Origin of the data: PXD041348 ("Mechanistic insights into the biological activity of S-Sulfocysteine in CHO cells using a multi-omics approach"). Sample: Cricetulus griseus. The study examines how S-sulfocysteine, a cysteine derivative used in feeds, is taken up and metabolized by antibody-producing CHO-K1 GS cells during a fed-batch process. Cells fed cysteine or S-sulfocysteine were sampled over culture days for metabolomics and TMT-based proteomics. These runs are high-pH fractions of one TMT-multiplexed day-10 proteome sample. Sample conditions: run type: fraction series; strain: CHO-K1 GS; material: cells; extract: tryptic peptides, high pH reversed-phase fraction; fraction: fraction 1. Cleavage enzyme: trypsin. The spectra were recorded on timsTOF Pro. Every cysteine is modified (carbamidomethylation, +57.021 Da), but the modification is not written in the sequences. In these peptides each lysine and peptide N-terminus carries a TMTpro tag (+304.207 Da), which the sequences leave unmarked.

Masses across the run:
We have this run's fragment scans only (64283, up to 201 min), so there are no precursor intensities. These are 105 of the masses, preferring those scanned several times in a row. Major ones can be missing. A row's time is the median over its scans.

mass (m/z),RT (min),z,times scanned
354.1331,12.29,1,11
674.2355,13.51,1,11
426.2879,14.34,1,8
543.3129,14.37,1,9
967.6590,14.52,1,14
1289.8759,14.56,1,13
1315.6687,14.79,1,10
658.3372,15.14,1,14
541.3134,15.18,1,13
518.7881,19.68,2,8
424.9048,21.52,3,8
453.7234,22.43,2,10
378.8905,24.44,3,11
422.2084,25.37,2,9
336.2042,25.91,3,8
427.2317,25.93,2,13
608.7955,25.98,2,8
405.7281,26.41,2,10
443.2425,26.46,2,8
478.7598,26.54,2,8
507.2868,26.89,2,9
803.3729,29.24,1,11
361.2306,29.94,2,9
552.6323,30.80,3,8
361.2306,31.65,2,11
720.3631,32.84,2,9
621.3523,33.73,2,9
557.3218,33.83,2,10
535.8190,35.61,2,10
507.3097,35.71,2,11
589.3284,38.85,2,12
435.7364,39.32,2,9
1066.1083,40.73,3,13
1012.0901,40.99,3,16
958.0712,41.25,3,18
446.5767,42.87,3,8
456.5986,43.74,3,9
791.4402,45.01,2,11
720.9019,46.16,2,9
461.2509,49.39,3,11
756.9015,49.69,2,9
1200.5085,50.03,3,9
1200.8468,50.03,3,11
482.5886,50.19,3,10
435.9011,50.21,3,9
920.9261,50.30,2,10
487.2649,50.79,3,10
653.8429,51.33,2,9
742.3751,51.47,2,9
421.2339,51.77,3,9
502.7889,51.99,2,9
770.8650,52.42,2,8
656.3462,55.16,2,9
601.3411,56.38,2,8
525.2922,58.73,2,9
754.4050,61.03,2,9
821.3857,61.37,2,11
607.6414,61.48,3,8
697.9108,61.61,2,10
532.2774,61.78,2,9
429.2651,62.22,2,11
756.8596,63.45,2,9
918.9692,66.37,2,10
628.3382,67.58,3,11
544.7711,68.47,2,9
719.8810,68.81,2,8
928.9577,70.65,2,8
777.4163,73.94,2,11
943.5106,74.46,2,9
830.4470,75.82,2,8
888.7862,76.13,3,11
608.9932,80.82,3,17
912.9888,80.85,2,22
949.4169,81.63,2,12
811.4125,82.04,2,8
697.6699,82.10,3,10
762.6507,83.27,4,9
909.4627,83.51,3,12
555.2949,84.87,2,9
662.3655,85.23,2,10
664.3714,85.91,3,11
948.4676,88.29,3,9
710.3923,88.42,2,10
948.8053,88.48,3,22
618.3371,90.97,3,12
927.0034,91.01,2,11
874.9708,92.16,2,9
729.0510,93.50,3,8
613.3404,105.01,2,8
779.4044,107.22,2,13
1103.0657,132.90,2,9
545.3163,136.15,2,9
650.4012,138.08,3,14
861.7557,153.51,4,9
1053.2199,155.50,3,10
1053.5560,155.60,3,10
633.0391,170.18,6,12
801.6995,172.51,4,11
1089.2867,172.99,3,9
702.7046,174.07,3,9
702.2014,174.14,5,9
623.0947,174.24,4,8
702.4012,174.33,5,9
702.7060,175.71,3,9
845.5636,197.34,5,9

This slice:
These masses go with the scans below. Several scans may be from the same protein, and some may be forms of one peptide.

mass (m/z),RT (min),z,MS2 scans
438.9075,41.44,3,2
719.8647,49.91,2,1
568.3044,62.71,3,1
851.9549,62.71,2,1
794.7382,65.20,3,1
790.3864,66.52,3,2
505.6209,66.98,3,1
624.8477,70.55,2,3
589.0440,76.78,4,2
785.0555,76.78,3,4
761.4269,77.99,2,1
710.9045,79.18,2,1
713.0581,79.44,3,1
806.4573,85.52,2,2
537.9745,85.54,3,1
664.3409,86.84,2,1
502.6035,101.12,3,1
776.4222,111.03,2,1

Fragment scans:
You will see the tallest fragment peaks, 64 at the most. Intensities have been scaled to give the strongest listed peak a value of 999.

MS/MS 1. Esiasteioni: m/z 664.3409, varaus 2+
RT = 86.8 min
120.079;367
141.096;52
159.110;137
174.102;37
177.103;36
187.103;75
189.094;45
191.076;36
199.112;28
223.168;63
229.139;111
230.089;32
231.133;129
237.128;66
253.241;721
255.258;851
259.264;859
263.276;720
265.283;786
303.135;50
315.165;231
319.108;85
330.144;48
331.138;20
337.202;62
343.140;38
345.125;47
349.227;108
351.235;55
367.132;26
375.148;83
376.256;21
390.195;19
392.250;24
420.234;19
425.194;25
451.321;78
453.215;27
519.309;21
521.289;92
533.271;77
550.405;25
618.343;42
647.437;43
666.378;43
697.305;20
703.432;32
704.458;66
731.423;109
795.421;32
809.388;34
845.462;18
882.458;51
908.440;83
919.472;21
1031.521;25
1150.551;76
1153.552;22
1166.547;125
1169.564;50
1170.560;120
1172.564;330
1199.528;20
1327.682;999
Putative peptide: DVFESVGDR
Reliability: possible, 60%
Also possible: n/a
Protein: Lectin, mannose-binding, 1 (Lman1, A0A8C2LZ98), if the peptide is right
Interpreted peaks:
mz,ion
533.271,y5
809.388,y7 +FE
908.440,y8 +V
420.234,b1 +D
519.309,b2 +V
666.378,b3 +F
795.421,b4 +E
882.458,b5 +S
1153.552,b8 +VGD
330.144,y3-NH3
392.250,a1
1327.682,parent
120.079,imm. F

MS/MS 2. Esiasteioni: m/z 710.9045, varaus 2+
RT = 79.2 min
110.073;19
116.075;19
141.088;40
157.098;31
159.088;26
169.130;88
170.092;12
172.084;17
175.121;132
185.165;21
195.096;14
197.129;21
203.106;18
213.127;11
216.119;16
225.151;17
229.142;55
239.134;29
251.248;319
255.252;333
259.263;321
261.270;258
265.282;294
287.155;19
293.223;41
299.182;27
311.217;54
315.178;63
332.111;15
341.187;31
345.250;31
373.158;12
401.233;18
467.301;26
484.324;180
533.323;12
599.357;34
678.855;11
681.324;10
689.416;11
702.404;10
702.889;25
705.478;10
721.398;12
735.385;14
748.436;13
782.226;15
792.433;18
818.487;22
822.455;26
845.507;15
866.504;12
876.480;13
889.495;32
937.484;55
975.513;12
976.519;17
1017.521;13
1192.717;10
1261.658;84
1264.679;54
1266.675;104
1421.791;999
Putative peptide: VTTTDDPVIR
Reliability: likely, 65%
Also possible: n/a
Protein: Eukaryotic translation initiation factor 3 subunit D (Eif3d, A0A061IEG5), if the peptide is right
Interpreted peaks:
mz,ion
175.121,y1 +R
484.324,y4 +PVI
599.357,y5 +D
1017.521,y9
822.455,b5
937.484,b6 +D
467.301,y4-NH3
689.416,b4-H2O

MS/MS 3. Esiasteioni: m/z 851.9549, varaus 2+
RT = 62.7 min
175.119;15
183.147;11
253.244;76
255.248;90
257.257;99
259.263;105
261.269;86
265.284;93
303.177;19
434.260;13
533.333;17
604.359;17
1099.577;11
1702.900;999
Putative peptide: EVAPITQGQGDQR
Reliability: probable, 90%
Also possible: n/a
Protein: Plexin-A1 (Plxna1, A0A9J7GHU8)
Interpreted peaks:
mz,ion
175.119,y1 +R
303.177,y2 +Q
434.260,b1 +E
533.333,b2 +V
604.359,b3 +A
1702.900,parent

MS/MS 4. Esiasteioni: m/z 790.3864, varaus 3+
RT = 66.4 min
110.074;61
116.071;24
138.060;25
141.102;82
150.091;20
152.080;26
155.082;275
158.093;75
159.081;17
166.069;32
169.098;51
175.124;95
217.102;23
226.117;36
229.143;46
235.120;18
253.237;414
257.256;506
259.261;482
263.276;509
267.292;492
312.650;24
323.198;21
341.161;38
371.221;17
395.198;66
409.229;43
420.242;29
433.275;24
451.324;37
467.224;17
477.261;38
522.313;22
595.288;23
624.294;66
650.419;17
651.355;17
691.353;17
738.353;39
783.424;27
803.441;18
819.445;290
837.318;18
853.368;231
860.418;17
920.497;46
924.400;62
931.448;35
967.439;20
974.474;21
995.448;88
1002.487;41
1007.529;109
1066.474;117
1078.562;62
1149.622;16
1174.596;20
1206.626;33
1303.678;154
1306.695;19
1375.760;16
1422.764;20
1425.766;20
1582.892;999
Putative peptide: DGM[Oxidation]GGDAAAPGAASTPAELPHR
Reliability: confident, 99%
Also possible: n/a
Protein: Lectin, mannose-binding, 1 (Lman1, A0A8C2LZ98)
Interpreted peaks:
mz,ion
409.229,y3 +PHR
522.313,y4 +L
651.355,y5 +E
819.445,y7 +PA
920.497,y8 +T
1007.529,y9 +S
1078.562,y10 +A
1149.622,y11 +A
1206.626,y12 +G
1303.678,y13 +P
420.242,b1 +D
477.261,b2 +G
624.294,b3 +M[Oxidation]
738.353,b5 +GG
853.368,b6 +D
924.400,b7 +A
995.448,b8 +A
1066.474,b9 +A
158.093,y1-NH3
931.448,b8-CH4SO
1002.487,b9-CH4SO
226.117,APG internal
110.074,imm. H

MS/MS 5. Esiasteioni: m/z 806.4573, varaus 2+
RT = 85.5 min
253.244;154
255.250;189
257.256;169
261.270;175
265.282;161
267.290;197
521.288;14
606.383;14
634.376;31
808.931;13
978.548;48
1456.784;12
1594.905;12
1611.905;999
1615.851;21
Putative peptide: DTLPSEVDK
Reliability: possible, 60%
Also possible: n/a
Protein: 116 kDa U5 small nuclear ribonucleoprotein component (Eftud2, G3HLL4), if the peptide is right
Interpreted peaks:
mz,ion
978.548,y6
521.288,b2 +DT
634.376,b3 +L
606.383,a3
1611.905,parent

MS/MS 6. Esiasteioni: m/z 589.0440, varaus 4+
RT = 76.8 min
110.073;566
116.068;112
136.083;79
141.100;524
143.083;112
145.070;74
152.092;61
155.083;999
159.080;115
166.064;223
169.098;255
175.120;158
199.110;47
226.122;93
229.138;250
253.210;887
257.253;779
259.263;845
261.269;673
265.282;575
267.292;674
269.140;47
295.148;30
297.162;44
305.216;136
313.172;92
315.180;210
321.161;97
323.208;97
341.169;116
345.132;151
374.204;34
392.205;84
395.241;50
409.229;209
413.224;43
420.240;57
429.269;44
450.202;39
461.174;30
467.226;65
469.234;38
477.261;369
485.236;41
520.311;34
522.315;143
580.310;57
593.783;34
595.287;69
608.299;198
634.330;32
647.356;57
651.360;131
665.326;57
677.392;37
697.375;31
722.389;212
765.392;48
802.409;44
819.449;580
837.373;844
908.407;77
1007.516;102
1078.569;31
Against scan 4, the neutral mass is about 15.99 Da lighter. Shared peaks include that scan's b1, b2, y3, y4, y5, y7, y9 and y10. Shifted by that mass: that scan's b3 to 608.299, b6 to 837.373, b7 to 908.407.
Putative peptide: DGMGGDAAAPGAASTPAELPHR
Reliability: confident, 99%
Also possible: n/a
Protein: Lectin, mannose-binding, 1 (Lman1, A0A8C2LZ98)
Interpreted peaks:
mz,ion
175.120,y1 +R
409.229,y3 +PH
522.315,y4 +L
651.360,y5 +E
722.389,y6 +A
819.449,y7 +P
1007.516,y9 +ST
1078.569,y10 +A
420.240,b1 +D
477.261,b2 +G
608.299,b3 +M
665.326,b4 +G
837.373,b6 +GD
908.407,b7 +A
295.148,y2-NH3
392.205,y3-NH3
634.330,y5-NH3
802.409,y7-NH3
580.310,a3
485.236,PGAAST internal
110.073,imm. H
305.216,cleaved tag

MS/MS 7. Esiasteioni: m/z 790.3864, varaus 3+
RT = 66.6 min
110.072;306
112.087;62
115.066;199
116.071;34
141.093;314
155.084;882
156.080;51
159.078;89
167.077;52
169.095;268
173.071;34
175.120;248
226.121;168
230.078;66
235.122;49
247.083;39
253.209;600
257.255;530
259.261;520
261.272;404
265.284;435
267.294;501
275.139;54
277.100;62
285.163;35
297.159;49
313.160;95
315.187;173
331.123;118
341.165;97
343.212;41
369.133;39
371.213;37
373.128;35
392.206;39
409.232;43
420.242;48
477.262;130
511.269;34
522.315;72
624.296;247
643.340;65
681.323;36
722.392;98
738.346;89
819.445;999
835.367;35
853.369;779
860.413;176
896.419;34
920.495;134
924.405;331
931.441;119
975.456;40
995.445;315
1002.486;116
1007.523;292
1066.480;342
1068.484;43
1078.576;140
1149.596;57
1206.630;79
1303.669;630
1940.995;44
The same precursor as scan 4 and at about the same time. The peaks in common include scan 4's y3, y4, y7, y8, y9, y10, y12 and y13.
Putative peptide: DGM[Oxidation]GGDAAAPGAASTPAELPHR
Reliability: confident, 99%
Also possible: n/a
Protein: Lectin, mannose-binding, 1 (Lman1, A0A8C2LZ98)
Interpreted peaks:
mz,ion
175.120,y1 +R
409.232,y3 +PH
522.315,y4 +L
722.392,y6 +AE
819.445,y7 +P
920.495,y8 +T
1007.523,y9 +S
1078.576,y10 +A
1149.596,y11 +A
1206.630,y12 +G
1303.669,y13 +P
975.456,y21(2+)
420.242,b1 +D
477.262,b2 +G
624.296,b3 +M[Oxidation]
681.323,b4 +G
738.346,b5 +G
853.369,b6 +D
924.405,b7 +A
995.445,b8 +A
1066.480,b9 +A
392.206,y3-NH3
643.340,y13-H2O(2+)
835.367,b6-H2O
860.413,b7-CH4SO
931.441,b8-CH4SO
1002.486,b9-CH4SO
159.078,AS internal
226.121,APG internal
230.078,GGD internal
110.072,imm. H
112.087,imm. R-NH3

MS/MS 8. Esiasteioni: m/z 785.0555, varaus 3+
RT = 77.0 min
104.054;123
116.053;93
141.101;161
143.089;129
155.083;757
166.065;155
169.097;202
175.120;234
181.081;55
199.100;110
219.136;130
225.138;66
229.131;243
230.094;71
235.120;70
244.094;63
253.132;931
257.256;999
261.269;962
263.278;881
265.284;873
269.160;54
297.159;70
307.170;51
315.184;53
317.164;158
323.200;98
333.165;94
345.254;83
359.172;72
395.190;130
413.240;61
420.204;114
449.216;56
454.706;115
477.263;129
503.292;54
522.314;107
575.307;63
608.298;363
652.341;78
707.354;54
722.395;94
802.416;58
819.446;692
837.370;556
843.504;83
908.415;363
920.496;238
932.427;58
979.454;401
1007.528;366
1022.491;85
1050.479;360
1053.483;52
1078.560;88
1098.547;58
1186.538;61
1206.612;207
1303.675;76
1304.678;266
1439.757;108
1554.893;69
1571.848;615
The same neutral mass as scan 6, at another charge and at about the same time. Recurring here: that scan's b6, b7, y1, y4, y6, y7, y9 and y10.
Putative peptide: DGMGGDAAAPGAASTPAELPHR
Reliability: confident, 99%
Also possible: n/a
Protein: Lectin, mannose-binding, 1 (Lman1, A0A8C2LZ98)
Interpreted peaks:
mz,ion
175.120,y1 +R
522.314,y4 +LPH
722.395,y6 +AE
819.446,y7 +P
920.496,y8 +T
1007.528,y9 +S
1078.560,y10 +A
575.307,y11(2+) +A
1206.612,y12 +G
1303.675,y13 +P
652.341,y13(2+)
477.263,b2 +DG
608.298,b3 +M
837.370,b6 +GGD
908.415,b7 +A
979.454,b8 +A
1050.479,b9 +A
802.416,y7-NH3
1186.538,b11-H2O
1022.491,a9
244.094,GDA internal
104.054,imm. M

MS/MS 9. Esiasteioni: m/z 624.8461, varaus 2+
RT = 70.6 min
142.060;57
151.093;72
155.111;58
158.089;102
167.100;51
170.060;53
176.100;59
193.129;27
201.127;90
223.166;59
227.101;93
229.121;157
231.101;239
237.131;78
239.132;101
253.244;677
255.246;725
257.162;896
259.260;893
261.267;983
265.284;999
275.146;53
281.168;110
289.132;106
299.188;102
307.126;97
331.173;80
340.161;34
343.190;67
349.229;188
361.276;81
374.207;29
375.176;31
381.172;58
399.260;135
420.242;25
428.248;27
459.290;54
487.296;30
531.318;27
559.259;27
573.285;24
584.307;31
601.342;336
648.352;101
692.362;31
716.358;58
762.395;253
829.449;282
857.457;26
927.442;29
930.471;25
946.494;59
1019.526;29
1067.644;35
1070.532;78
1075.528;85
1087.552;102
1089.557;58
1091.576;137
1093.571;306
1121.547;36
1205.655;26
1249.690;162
Putative peptide: DIDNLAQR
Reliability: probable, 90%
Also possible: n/a
Protein: Lectin, mannose-binding, 1 (Lman1, A0A8C2LZ98)
Interpreted peaks:
mz,ion
487.296,y4
601.342,y5 +N
716.358,y6 +D
829.449,y7 +I
420.242,b1 +D
648.352,b3 +ID
762.395,b4 +N
584.307,y5-NH3
857.457,b5-H2O

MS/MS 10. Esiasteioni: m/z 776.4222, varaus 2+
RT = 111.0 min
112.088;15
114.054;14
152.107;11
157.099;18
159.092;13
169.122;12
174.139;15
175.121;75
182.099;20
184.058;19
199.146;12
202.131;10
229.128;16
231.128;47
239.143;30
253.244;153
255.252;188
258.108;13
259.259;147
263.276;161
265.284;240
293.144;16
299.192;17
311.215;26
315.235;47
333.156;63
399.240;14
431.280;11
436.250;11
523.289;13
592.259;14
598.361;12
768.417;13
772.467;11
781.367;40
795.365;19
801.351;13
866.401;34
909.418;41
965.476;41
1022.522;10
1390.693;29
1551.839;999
Putative peptide: MSEEQLIELR
Reliability: probable, 90%
Also possible: n/a
Protein: Spermatogenesis associated, serine-rich 2 (Spats2, A0A8C2LTY8)
Interpreted peaks:
mz,ion
175.121,y1 +R
436.250,b1 +M
523.289,b2 +S
781.367,b4 +EE
909.418,b5 +Q
1022.522,b6 +L
399.240,y3-H2O
1551.839,parent
112.088,imm. R-NH3

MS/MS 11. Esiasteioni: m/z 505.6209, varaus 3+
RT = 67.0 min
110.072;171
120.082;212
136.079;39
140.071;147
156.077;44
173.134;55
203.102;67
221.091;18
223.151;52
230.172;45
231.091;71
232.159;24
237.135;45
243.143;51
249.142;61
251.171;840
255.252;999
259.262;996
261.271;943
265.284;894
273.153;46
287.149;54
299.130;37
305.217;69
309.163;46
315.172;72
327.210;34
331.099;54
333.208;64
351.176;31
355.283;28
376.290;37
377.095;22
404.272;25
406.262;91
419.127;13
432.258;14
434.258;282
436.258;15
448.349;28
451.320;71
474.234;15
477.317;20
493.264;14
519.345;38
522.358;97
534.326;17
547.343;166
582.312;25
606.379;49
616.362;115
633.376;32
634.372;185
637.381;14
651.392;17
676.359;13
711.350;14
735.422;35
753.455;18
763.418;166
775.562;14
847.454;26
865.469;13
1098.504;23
Putative peptide: EISETEAK
Reliability: confident, 99%
Also possible: n/a
Protein: Transcription factor E3 isoform X1 (Tfe3, A0A9J7JT36)
Interpreted peaks:
mz,ion
451.320,y1 +K
522.358,y2 +A
434.258,b1 +E
547.343,b2 +I
634.372,b3 +S
763.418,b4 +E
735.422,y4-NH3
616.362,b3-H2O
406.262,a1
519.345,a2
606.379,a3
305.217,cleaved tag

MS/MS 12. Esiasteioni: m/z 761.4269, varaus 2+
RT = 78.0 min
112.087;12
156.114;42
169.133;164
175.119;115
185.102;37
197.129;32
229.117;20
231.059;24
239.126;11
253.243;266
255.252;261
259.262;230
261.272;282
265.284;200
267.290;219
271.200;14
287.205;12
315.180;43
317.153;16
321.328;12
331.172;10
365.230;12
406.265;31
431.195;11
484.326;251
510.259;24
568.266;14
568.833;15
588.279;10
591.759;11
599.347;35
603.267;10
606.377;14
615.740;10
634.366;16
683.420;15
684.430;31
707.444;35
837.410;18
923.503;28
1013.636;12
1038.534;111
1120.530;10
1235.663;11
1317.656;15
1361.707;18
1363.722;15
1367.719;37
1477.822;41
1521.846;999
Putative peptide: TVTTTDDPVIR
Reliability: confident, 99%
Also possible: n/a
Protein: Eukaryotic translation initiation factor 3 subunit D (Eif3d, A0A061IEG5)
Interpreted peaks:
mz,ion
175.119,y1 +R
484.326,y4 +PVI
599.347,y5 +D
406.265,b1 +T
606.377,b3 +VT
923.503,b6 +TTD
1038.534,b7 +D
1521.846,parent
112.087,imm. R-NH3

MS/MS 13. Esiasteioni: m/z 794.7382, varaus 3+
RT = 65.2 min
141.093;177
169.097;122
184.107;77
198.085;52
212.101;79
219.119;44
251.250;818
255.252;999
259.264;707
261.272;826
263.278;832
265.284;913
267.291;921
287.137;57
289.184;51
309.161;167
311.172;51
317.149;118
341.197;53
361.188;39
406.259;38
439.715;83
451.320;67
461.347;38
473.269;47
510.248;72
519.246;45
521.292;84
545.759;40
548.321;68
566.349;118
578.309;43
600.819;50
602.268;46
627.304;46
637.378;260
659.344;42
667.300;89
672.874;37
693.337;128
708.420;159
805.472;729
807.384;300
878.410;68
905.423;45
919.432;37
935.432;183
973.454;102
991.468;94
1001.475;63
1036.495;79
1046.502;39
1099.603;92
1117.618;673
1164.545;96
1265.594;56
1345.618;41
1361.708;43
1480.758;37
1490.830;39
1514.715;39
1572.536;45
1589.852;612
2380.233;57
Putative peptide: TDGDNAGTAGTPGGTPAADK
Reliability: confident, 99%
Also possible: n/a
Protein: SWI/SNF related, matrix associated, actin dependent regulator of chromatin, subfamily d, member 2 (Smarcd2, A0A8C2MRP1)
Interpreted peaks:
mz,ion
451.320,y1 +K
566.349,y2 +D
637.378,y3 +A
708.420,y4 +A
805.472,y5 +P
1117.618,y9
406.259,b1 +T
521.292,b2 +D
578.309,b3 +G
693.337,b4 +D
807.384,b5 +N
878.410,b6 +A
935.432,b7 +G
1036.495,b8 +T
1164.545,b10 +AG
1265.594,b11 +T
473.269,y7-H2O(2+)
1099.603,y9-H2O
600.819,y10-H2O(2+)
1345.618,b12-NH3
212.101,PGG internal
287.137,GTAG internal

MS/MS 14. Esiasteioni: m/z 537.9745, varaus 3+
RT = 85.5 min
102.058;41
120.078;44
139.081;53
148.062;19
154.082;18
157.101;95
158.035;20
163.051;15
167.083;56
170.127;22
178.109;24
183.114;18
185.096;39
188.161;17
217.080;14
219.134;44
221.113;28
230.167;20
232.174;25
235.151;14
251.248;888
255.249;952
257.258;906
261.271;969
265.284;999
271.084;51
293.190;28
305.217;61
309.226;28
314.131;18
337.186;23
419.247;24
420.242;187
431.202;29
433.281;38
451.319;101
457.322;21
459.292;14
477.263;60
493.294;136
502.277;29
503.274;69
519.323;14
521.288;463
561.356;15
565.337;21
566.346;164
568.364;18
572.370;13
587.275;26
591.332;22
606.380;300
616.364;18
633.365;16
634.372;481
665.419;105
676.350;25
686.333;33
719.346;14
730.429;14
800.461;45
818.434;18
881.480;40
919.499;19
Putative peptide: DTLPSEVDK
Reliability: confident, 99%
Also possible: n/a
Protein: 116 kDa U5 small nuclear ribonucleoprotein component (Eftud2, G3HLL4)
Interpreted peaks:
mz,ion
451.319,y1 +K
566.346,y2 +D
665.419,y3 +V
881.480,y5 +SE
420.242,b1 +D
521.288,b2 +T
634.372,b3 +L
503.274,b2-H2O
616.364,b3-H2O
493.294,a2
606.380,a3

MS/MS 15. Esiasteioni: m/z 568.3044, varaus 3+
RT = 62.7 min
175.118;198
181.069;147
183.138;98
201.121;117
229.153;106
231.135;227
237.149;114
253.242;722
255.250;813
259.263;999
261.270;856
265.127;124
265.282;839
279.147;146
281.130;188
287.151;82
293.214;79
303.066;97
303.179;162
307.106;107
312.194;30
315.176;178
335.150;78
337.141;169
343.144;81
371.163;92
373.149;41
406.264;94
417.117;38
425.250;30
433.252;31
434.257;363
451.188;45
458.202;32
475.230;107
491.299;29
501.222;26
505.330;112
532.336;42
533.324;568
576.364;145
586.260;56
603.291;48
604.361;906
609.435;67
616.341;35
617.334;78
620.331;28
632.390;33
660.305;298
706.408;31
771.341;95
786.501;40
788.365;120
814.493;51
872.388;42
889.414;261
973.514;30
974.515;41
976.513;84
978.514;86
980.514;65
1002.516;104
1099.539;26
The same neutral mass as scan 3, in a different charge state and at about the same time. The peaks in common include scan 3's b1, b2, b3, y1 and y2.
Putative peptide: EVAPITQGQGDQR
Reliability: confident, 99%
Also possible: n/a
Protein: Plexin-A1 (Plxna1, A0A9J7GHU8)
Interpreted peaks:
mz,ion
175.118,y1 +R
303.179,y2 +Q
475.230,y4 +GD
603.291,y5 +Q
660.305,y6 +G
788.365,y7 +Q
889.414,y8 +T
1002.516,y9 +I
1099.539,y10 +P
434.257,b1 +E
533.324,b2 +V
604.361,b3 +A
814.493,b5 +PI
458.202,y4-NH3
586.260,y5-NH3
771.341,y7-NH3
872.388,y8-NH3
406.264,a1
505.330,a2
576.364,a3
786.501,a5
312.194,PIT internal

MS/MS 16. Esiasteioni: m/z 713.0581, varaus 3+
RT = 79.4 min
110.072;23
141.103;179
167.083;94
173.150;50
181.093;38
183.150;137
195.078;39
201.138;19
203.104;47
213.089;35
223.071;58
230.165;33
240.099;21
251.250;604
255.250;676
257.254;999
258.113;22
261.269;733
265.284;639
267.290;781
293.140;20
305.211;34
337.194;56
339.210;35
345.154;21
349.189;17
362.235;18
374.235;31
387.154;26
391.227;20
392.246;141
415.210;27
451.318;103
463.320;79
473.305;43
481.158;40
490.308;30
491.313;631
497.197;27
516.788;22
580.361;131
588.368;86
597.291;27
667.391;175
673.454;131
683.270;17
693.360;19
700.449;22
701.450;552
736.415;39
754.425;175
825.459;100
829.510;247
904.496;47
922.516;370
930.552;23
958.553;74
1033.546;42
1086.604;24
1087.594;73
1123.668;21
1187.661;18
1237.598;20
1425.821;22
Putative peptide: SVPIQEEQPASSEK
Reliability: confident, 99%
Also possible: n/a
Protein: Spermatogenesis associated, serine-rich 2 (Spats2, A0A8C2LTY8)
Interpreted peaks:
mz,ion
451.318,y1 +K
580.361,y2 +E
667.391,y3 +S
754.425,y4 +S
825.459,y5 +A
922.516,y6 +P
392.246,b1 +S
491.313,b2 +V
588.368,b3 +P
701.450,b4 +I
829.510,b5 +Q
958.553,b6 +E
1087.594,b7 +E
736.415,y4-H2O
904.496,y6-H2O
1033.546,y7-NH3
516.788,y7-H2O(2+)
473.305,b2-H2O
463.320,a2
673.454,a4
930.552,a6
597.291,PIQEE internal
305.211,cleaved tag

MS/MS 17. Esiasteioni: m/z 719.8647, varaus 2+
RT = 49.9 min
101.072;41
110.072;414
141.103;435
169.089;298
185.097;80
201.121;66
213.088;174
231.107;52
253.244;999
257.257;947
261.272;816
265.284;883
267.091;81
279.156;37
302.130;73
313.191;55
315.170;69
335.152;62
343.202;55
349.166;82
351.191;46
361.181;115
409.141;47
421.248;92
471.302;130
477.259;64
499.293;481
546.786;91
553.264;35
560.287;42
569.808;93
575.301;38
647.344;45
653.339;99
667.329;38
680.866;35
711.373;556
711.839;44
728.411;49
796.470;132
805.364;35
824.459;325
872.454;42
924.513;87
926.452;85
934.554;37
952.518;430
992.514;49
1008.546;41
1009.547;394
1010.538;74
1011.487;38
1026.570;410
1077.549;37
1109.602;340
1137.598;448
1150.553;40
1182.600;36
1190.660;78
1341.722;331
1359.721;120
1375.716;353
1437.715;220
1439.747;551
Putative peptide: GHPDLQGQPAD
Reliability: confident, 99%
Also possible: n/a
Protein: Lectin, mannose-binding, 1 (Lman1, A0A8C2LZ98)
Interpreted peaks:
mz,ion
302.130,y3 +PAD
499.293,b2 +GH
711.373,b4 +PD
824.459,b5 +L
952.518,b6 +Q
1009.547,b7 +G
1137.598,b8 +Q
653.339,b10(2+) +PA
992.514,b7-NH3
471.302,a2
1109.602,a8
101.072,imm. Q
110.072,imm. H

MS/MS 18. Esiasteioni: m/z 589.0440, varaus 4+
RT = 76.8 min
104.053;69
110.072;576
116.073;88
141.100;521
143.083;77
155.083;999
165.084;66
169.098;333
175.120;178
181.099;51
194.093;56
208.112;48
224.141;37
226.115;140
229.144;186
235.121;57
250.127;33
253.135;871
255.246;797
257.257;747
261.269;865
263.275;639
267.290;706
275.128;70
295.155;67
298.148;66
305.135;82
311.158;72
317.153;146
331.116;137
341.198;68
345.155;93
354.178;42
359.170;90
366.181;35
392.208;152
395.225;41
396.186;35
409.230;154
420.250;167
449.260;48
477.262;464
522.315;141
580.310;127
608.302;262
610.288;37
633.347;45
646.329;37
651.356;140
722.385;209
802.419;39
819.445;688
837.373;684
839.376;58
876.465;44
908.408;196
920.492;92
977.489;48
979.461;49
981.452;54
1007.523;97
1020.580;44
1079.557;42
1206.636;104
The same precursor as scan 6 and at about the same time. The peaks in common include scan 6's b6, b7, y1, y3, y4, y5, y7 and y9.
Putative peptide: DGMGGDAAAPGAASTPAELPHR
Reliability: confident, 99%
Also possible: n/a
Protein: Lectin, mannose-binding, 1 (Lman1, A0A8C2LZ98)
Interpreted peaks:
mz,ion
175.120,y1 +R
409.230,y3 +PH
522.315,y4 +L
651.356,y5 +E
819.445,y7 +PA
920.492,y8 +T
1007.523,y9 +S
477.262,b2 +DG
608.302,b3 +M
837.373,b6 +GGD
908.408,b7 +A
392.208,y3-NH3
633.347,y5-H2O
802.419,y7-NH3
580.310,a3
104.053,imm. M
110.072,imm. H

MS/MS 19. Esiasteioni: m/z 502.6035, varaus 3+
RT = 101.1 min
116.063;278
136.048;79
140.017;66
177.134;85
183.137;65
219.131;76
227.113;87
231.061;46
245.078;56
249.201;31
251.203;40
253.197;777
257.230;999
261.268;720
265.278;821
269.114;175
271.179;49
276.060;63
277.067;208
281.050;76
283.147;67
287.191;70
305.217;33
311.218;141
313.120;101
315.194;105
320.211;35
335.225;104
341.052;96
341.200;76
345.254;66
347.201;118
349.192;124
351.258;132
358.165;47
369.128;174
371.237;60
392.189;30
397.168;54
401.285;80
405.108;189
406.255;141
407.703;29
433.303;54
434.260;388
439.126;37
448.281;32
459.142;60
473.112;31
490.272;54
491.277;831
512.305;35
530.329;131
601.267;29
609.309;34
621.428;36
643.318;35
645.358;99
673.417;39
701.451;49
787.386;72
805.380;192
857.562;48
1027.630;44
Putative peptide: EGPLCDELIR
Reliability: confident, 99%
Also possible: n/a
Protein: 116 kDa U5 small nuclear ribonucleoprotein component (Eftud2, G3HLL4)
Interpreted peaks:
mz,ion
401.285,y3 +LIR
530.329,y4 +E
645.358,y5 +D
805.380,y6 +C
434.260,b1 +E
491.277,b2 +G
271.179,y2-NH3
787.386,y6-H2O
406.255,a1
405.108,CDE internal

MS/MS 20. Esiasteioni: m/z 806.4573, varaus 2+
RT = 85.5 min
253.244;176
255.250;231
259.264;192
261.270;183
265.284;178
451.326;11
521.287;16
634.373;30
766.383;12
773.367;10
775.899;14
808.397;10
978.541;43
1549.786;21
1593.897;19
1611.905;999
Same neutral mass as scan 14, at another charge and at about the same time. Recurring here: scan 14's b2, b3 and y1.
Putative peptide: DTLPSEVDK
Reliability: possible, 60%
Also possible: n/a
Protein: 116 kDa U5 small nuclear ribonucleoprotein component (Eftud2, G3HLL4), if the peptide is right
Interpreted peaks:
mz,ion
451.326,y1 +K
978.541,y6
521.287,b2 +DT
634.373,b3 +L
1611.905,parent

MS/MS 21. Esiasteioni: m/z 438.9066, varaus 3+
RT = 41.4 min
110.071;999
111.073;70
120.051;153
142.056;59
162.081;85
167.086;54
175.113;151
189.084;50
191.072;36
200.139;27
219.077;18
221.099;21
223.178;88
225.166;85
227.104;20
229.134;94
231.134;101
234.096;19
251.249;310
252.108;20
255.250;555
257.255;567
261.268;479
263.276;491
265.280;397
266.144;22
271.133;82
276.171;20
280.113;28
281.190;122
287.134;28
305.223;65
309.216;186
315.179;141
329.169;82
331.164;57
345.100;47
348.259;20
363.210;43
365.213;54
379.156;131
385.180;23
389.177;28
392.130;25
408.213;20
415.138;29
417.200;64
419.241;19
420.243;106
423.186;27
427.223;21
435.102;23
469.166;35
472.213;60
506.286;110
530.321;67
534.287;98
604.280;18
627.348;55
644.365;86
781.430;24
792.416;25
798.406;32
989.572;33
Putative peptide: DNHNLIER
Reliability: probable, 95%
Also possible: n/a
Protein: Transcription factor E3 isoform X1 (Tfe3, A0A9J7JT36)
Interpreted peaks:
mz,ion
530.321,y4
644.365,y5 +N
781.430,y6 +H
420.243,b1 +D
534.287,b2 +N
506.286,b6(2+)
287.134,y2-NH3
627.348,y5-NH3
110.071,imm. H
111.073,imm. H 13C

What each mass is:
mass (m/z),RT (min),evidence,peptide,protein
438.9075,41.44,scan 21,DNHNLIER,Tfe3
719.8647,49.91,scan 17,GHPDLQGQPAD,Lman1
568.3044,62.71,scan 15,EVAPITQGQGDQR,Plxna1
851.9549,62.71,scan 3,EVAPITQGQGDQR,Plxna1
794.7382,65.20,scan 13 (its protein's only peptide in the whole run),TDGDNAGTAGTPGGTPAADK,Smarcd2 (rests on one peptide)
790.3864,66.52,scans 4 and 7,DGM[Oxidation]GGDAAAPGAASTPAELPHR,Lman1
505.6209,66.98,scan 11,EISETEAK,Tfe3
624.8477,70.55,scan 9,DIDNLAQR,Lman1
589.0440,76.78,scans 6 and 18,DGMGGDAAAPGAASTPAELPHR,Lman1
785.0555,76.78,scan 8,DGMGGDAAAPGAASTPAELPHR,Lman1
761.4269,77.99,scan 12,TVTTTDDPVIR,Eif3d
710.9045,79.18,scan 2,VTTTDDPVIR (uncertain),"Eif3d, if the peptide is right"
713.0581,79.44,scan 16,SVPIQEEQPASSEK,Spats2
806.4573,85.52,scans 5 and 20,DTLPSEVDK (uncertain),"Eftud2, if the peptide is right"
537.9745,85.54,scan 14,DTLPSEVDK,Eftud2
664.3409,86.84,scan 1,DVFESVGDR (uncertain),"Lman1, if the peptide is right"
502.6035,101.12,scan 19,EGPLCDELIR,Eftud2
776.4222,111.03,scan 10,MSEEQLIELR,Spats2

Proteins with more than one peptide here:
- Scans 4, 6, 7, 8, 9, 17 and 18: 3 peptides of Lectin, mannose-binding, 1 (Lman1, A0A8C2LZ98). These scans cover residues 31-52, 318-328 and 456-463 of its 517 residues. Scan 1 may belong here too.
- Scans 10 and 16: 2 peptides of Spermatogenesis associated, serine-rich 2 (Spats2, A0A8C2LTY8). These scans cover residues 112-125 and 323-332 of its 545 residues.
- Scans 11 and 21: 2 peptides of Transcription factor E3 isoform X1 (Tfe3, A0A9J7JT36). These scans cover residues 338-345 and 355-362 of its 580 residues.
- Scans 14 and 19: 2 peptides of 116 kDa U5 small nuclear ribonucleoprotein component (Eftud2, G3HLL4). These scans cover residues 748-756 and 776-785 of its 972 residues. Scans 5 and 20 may belong here too.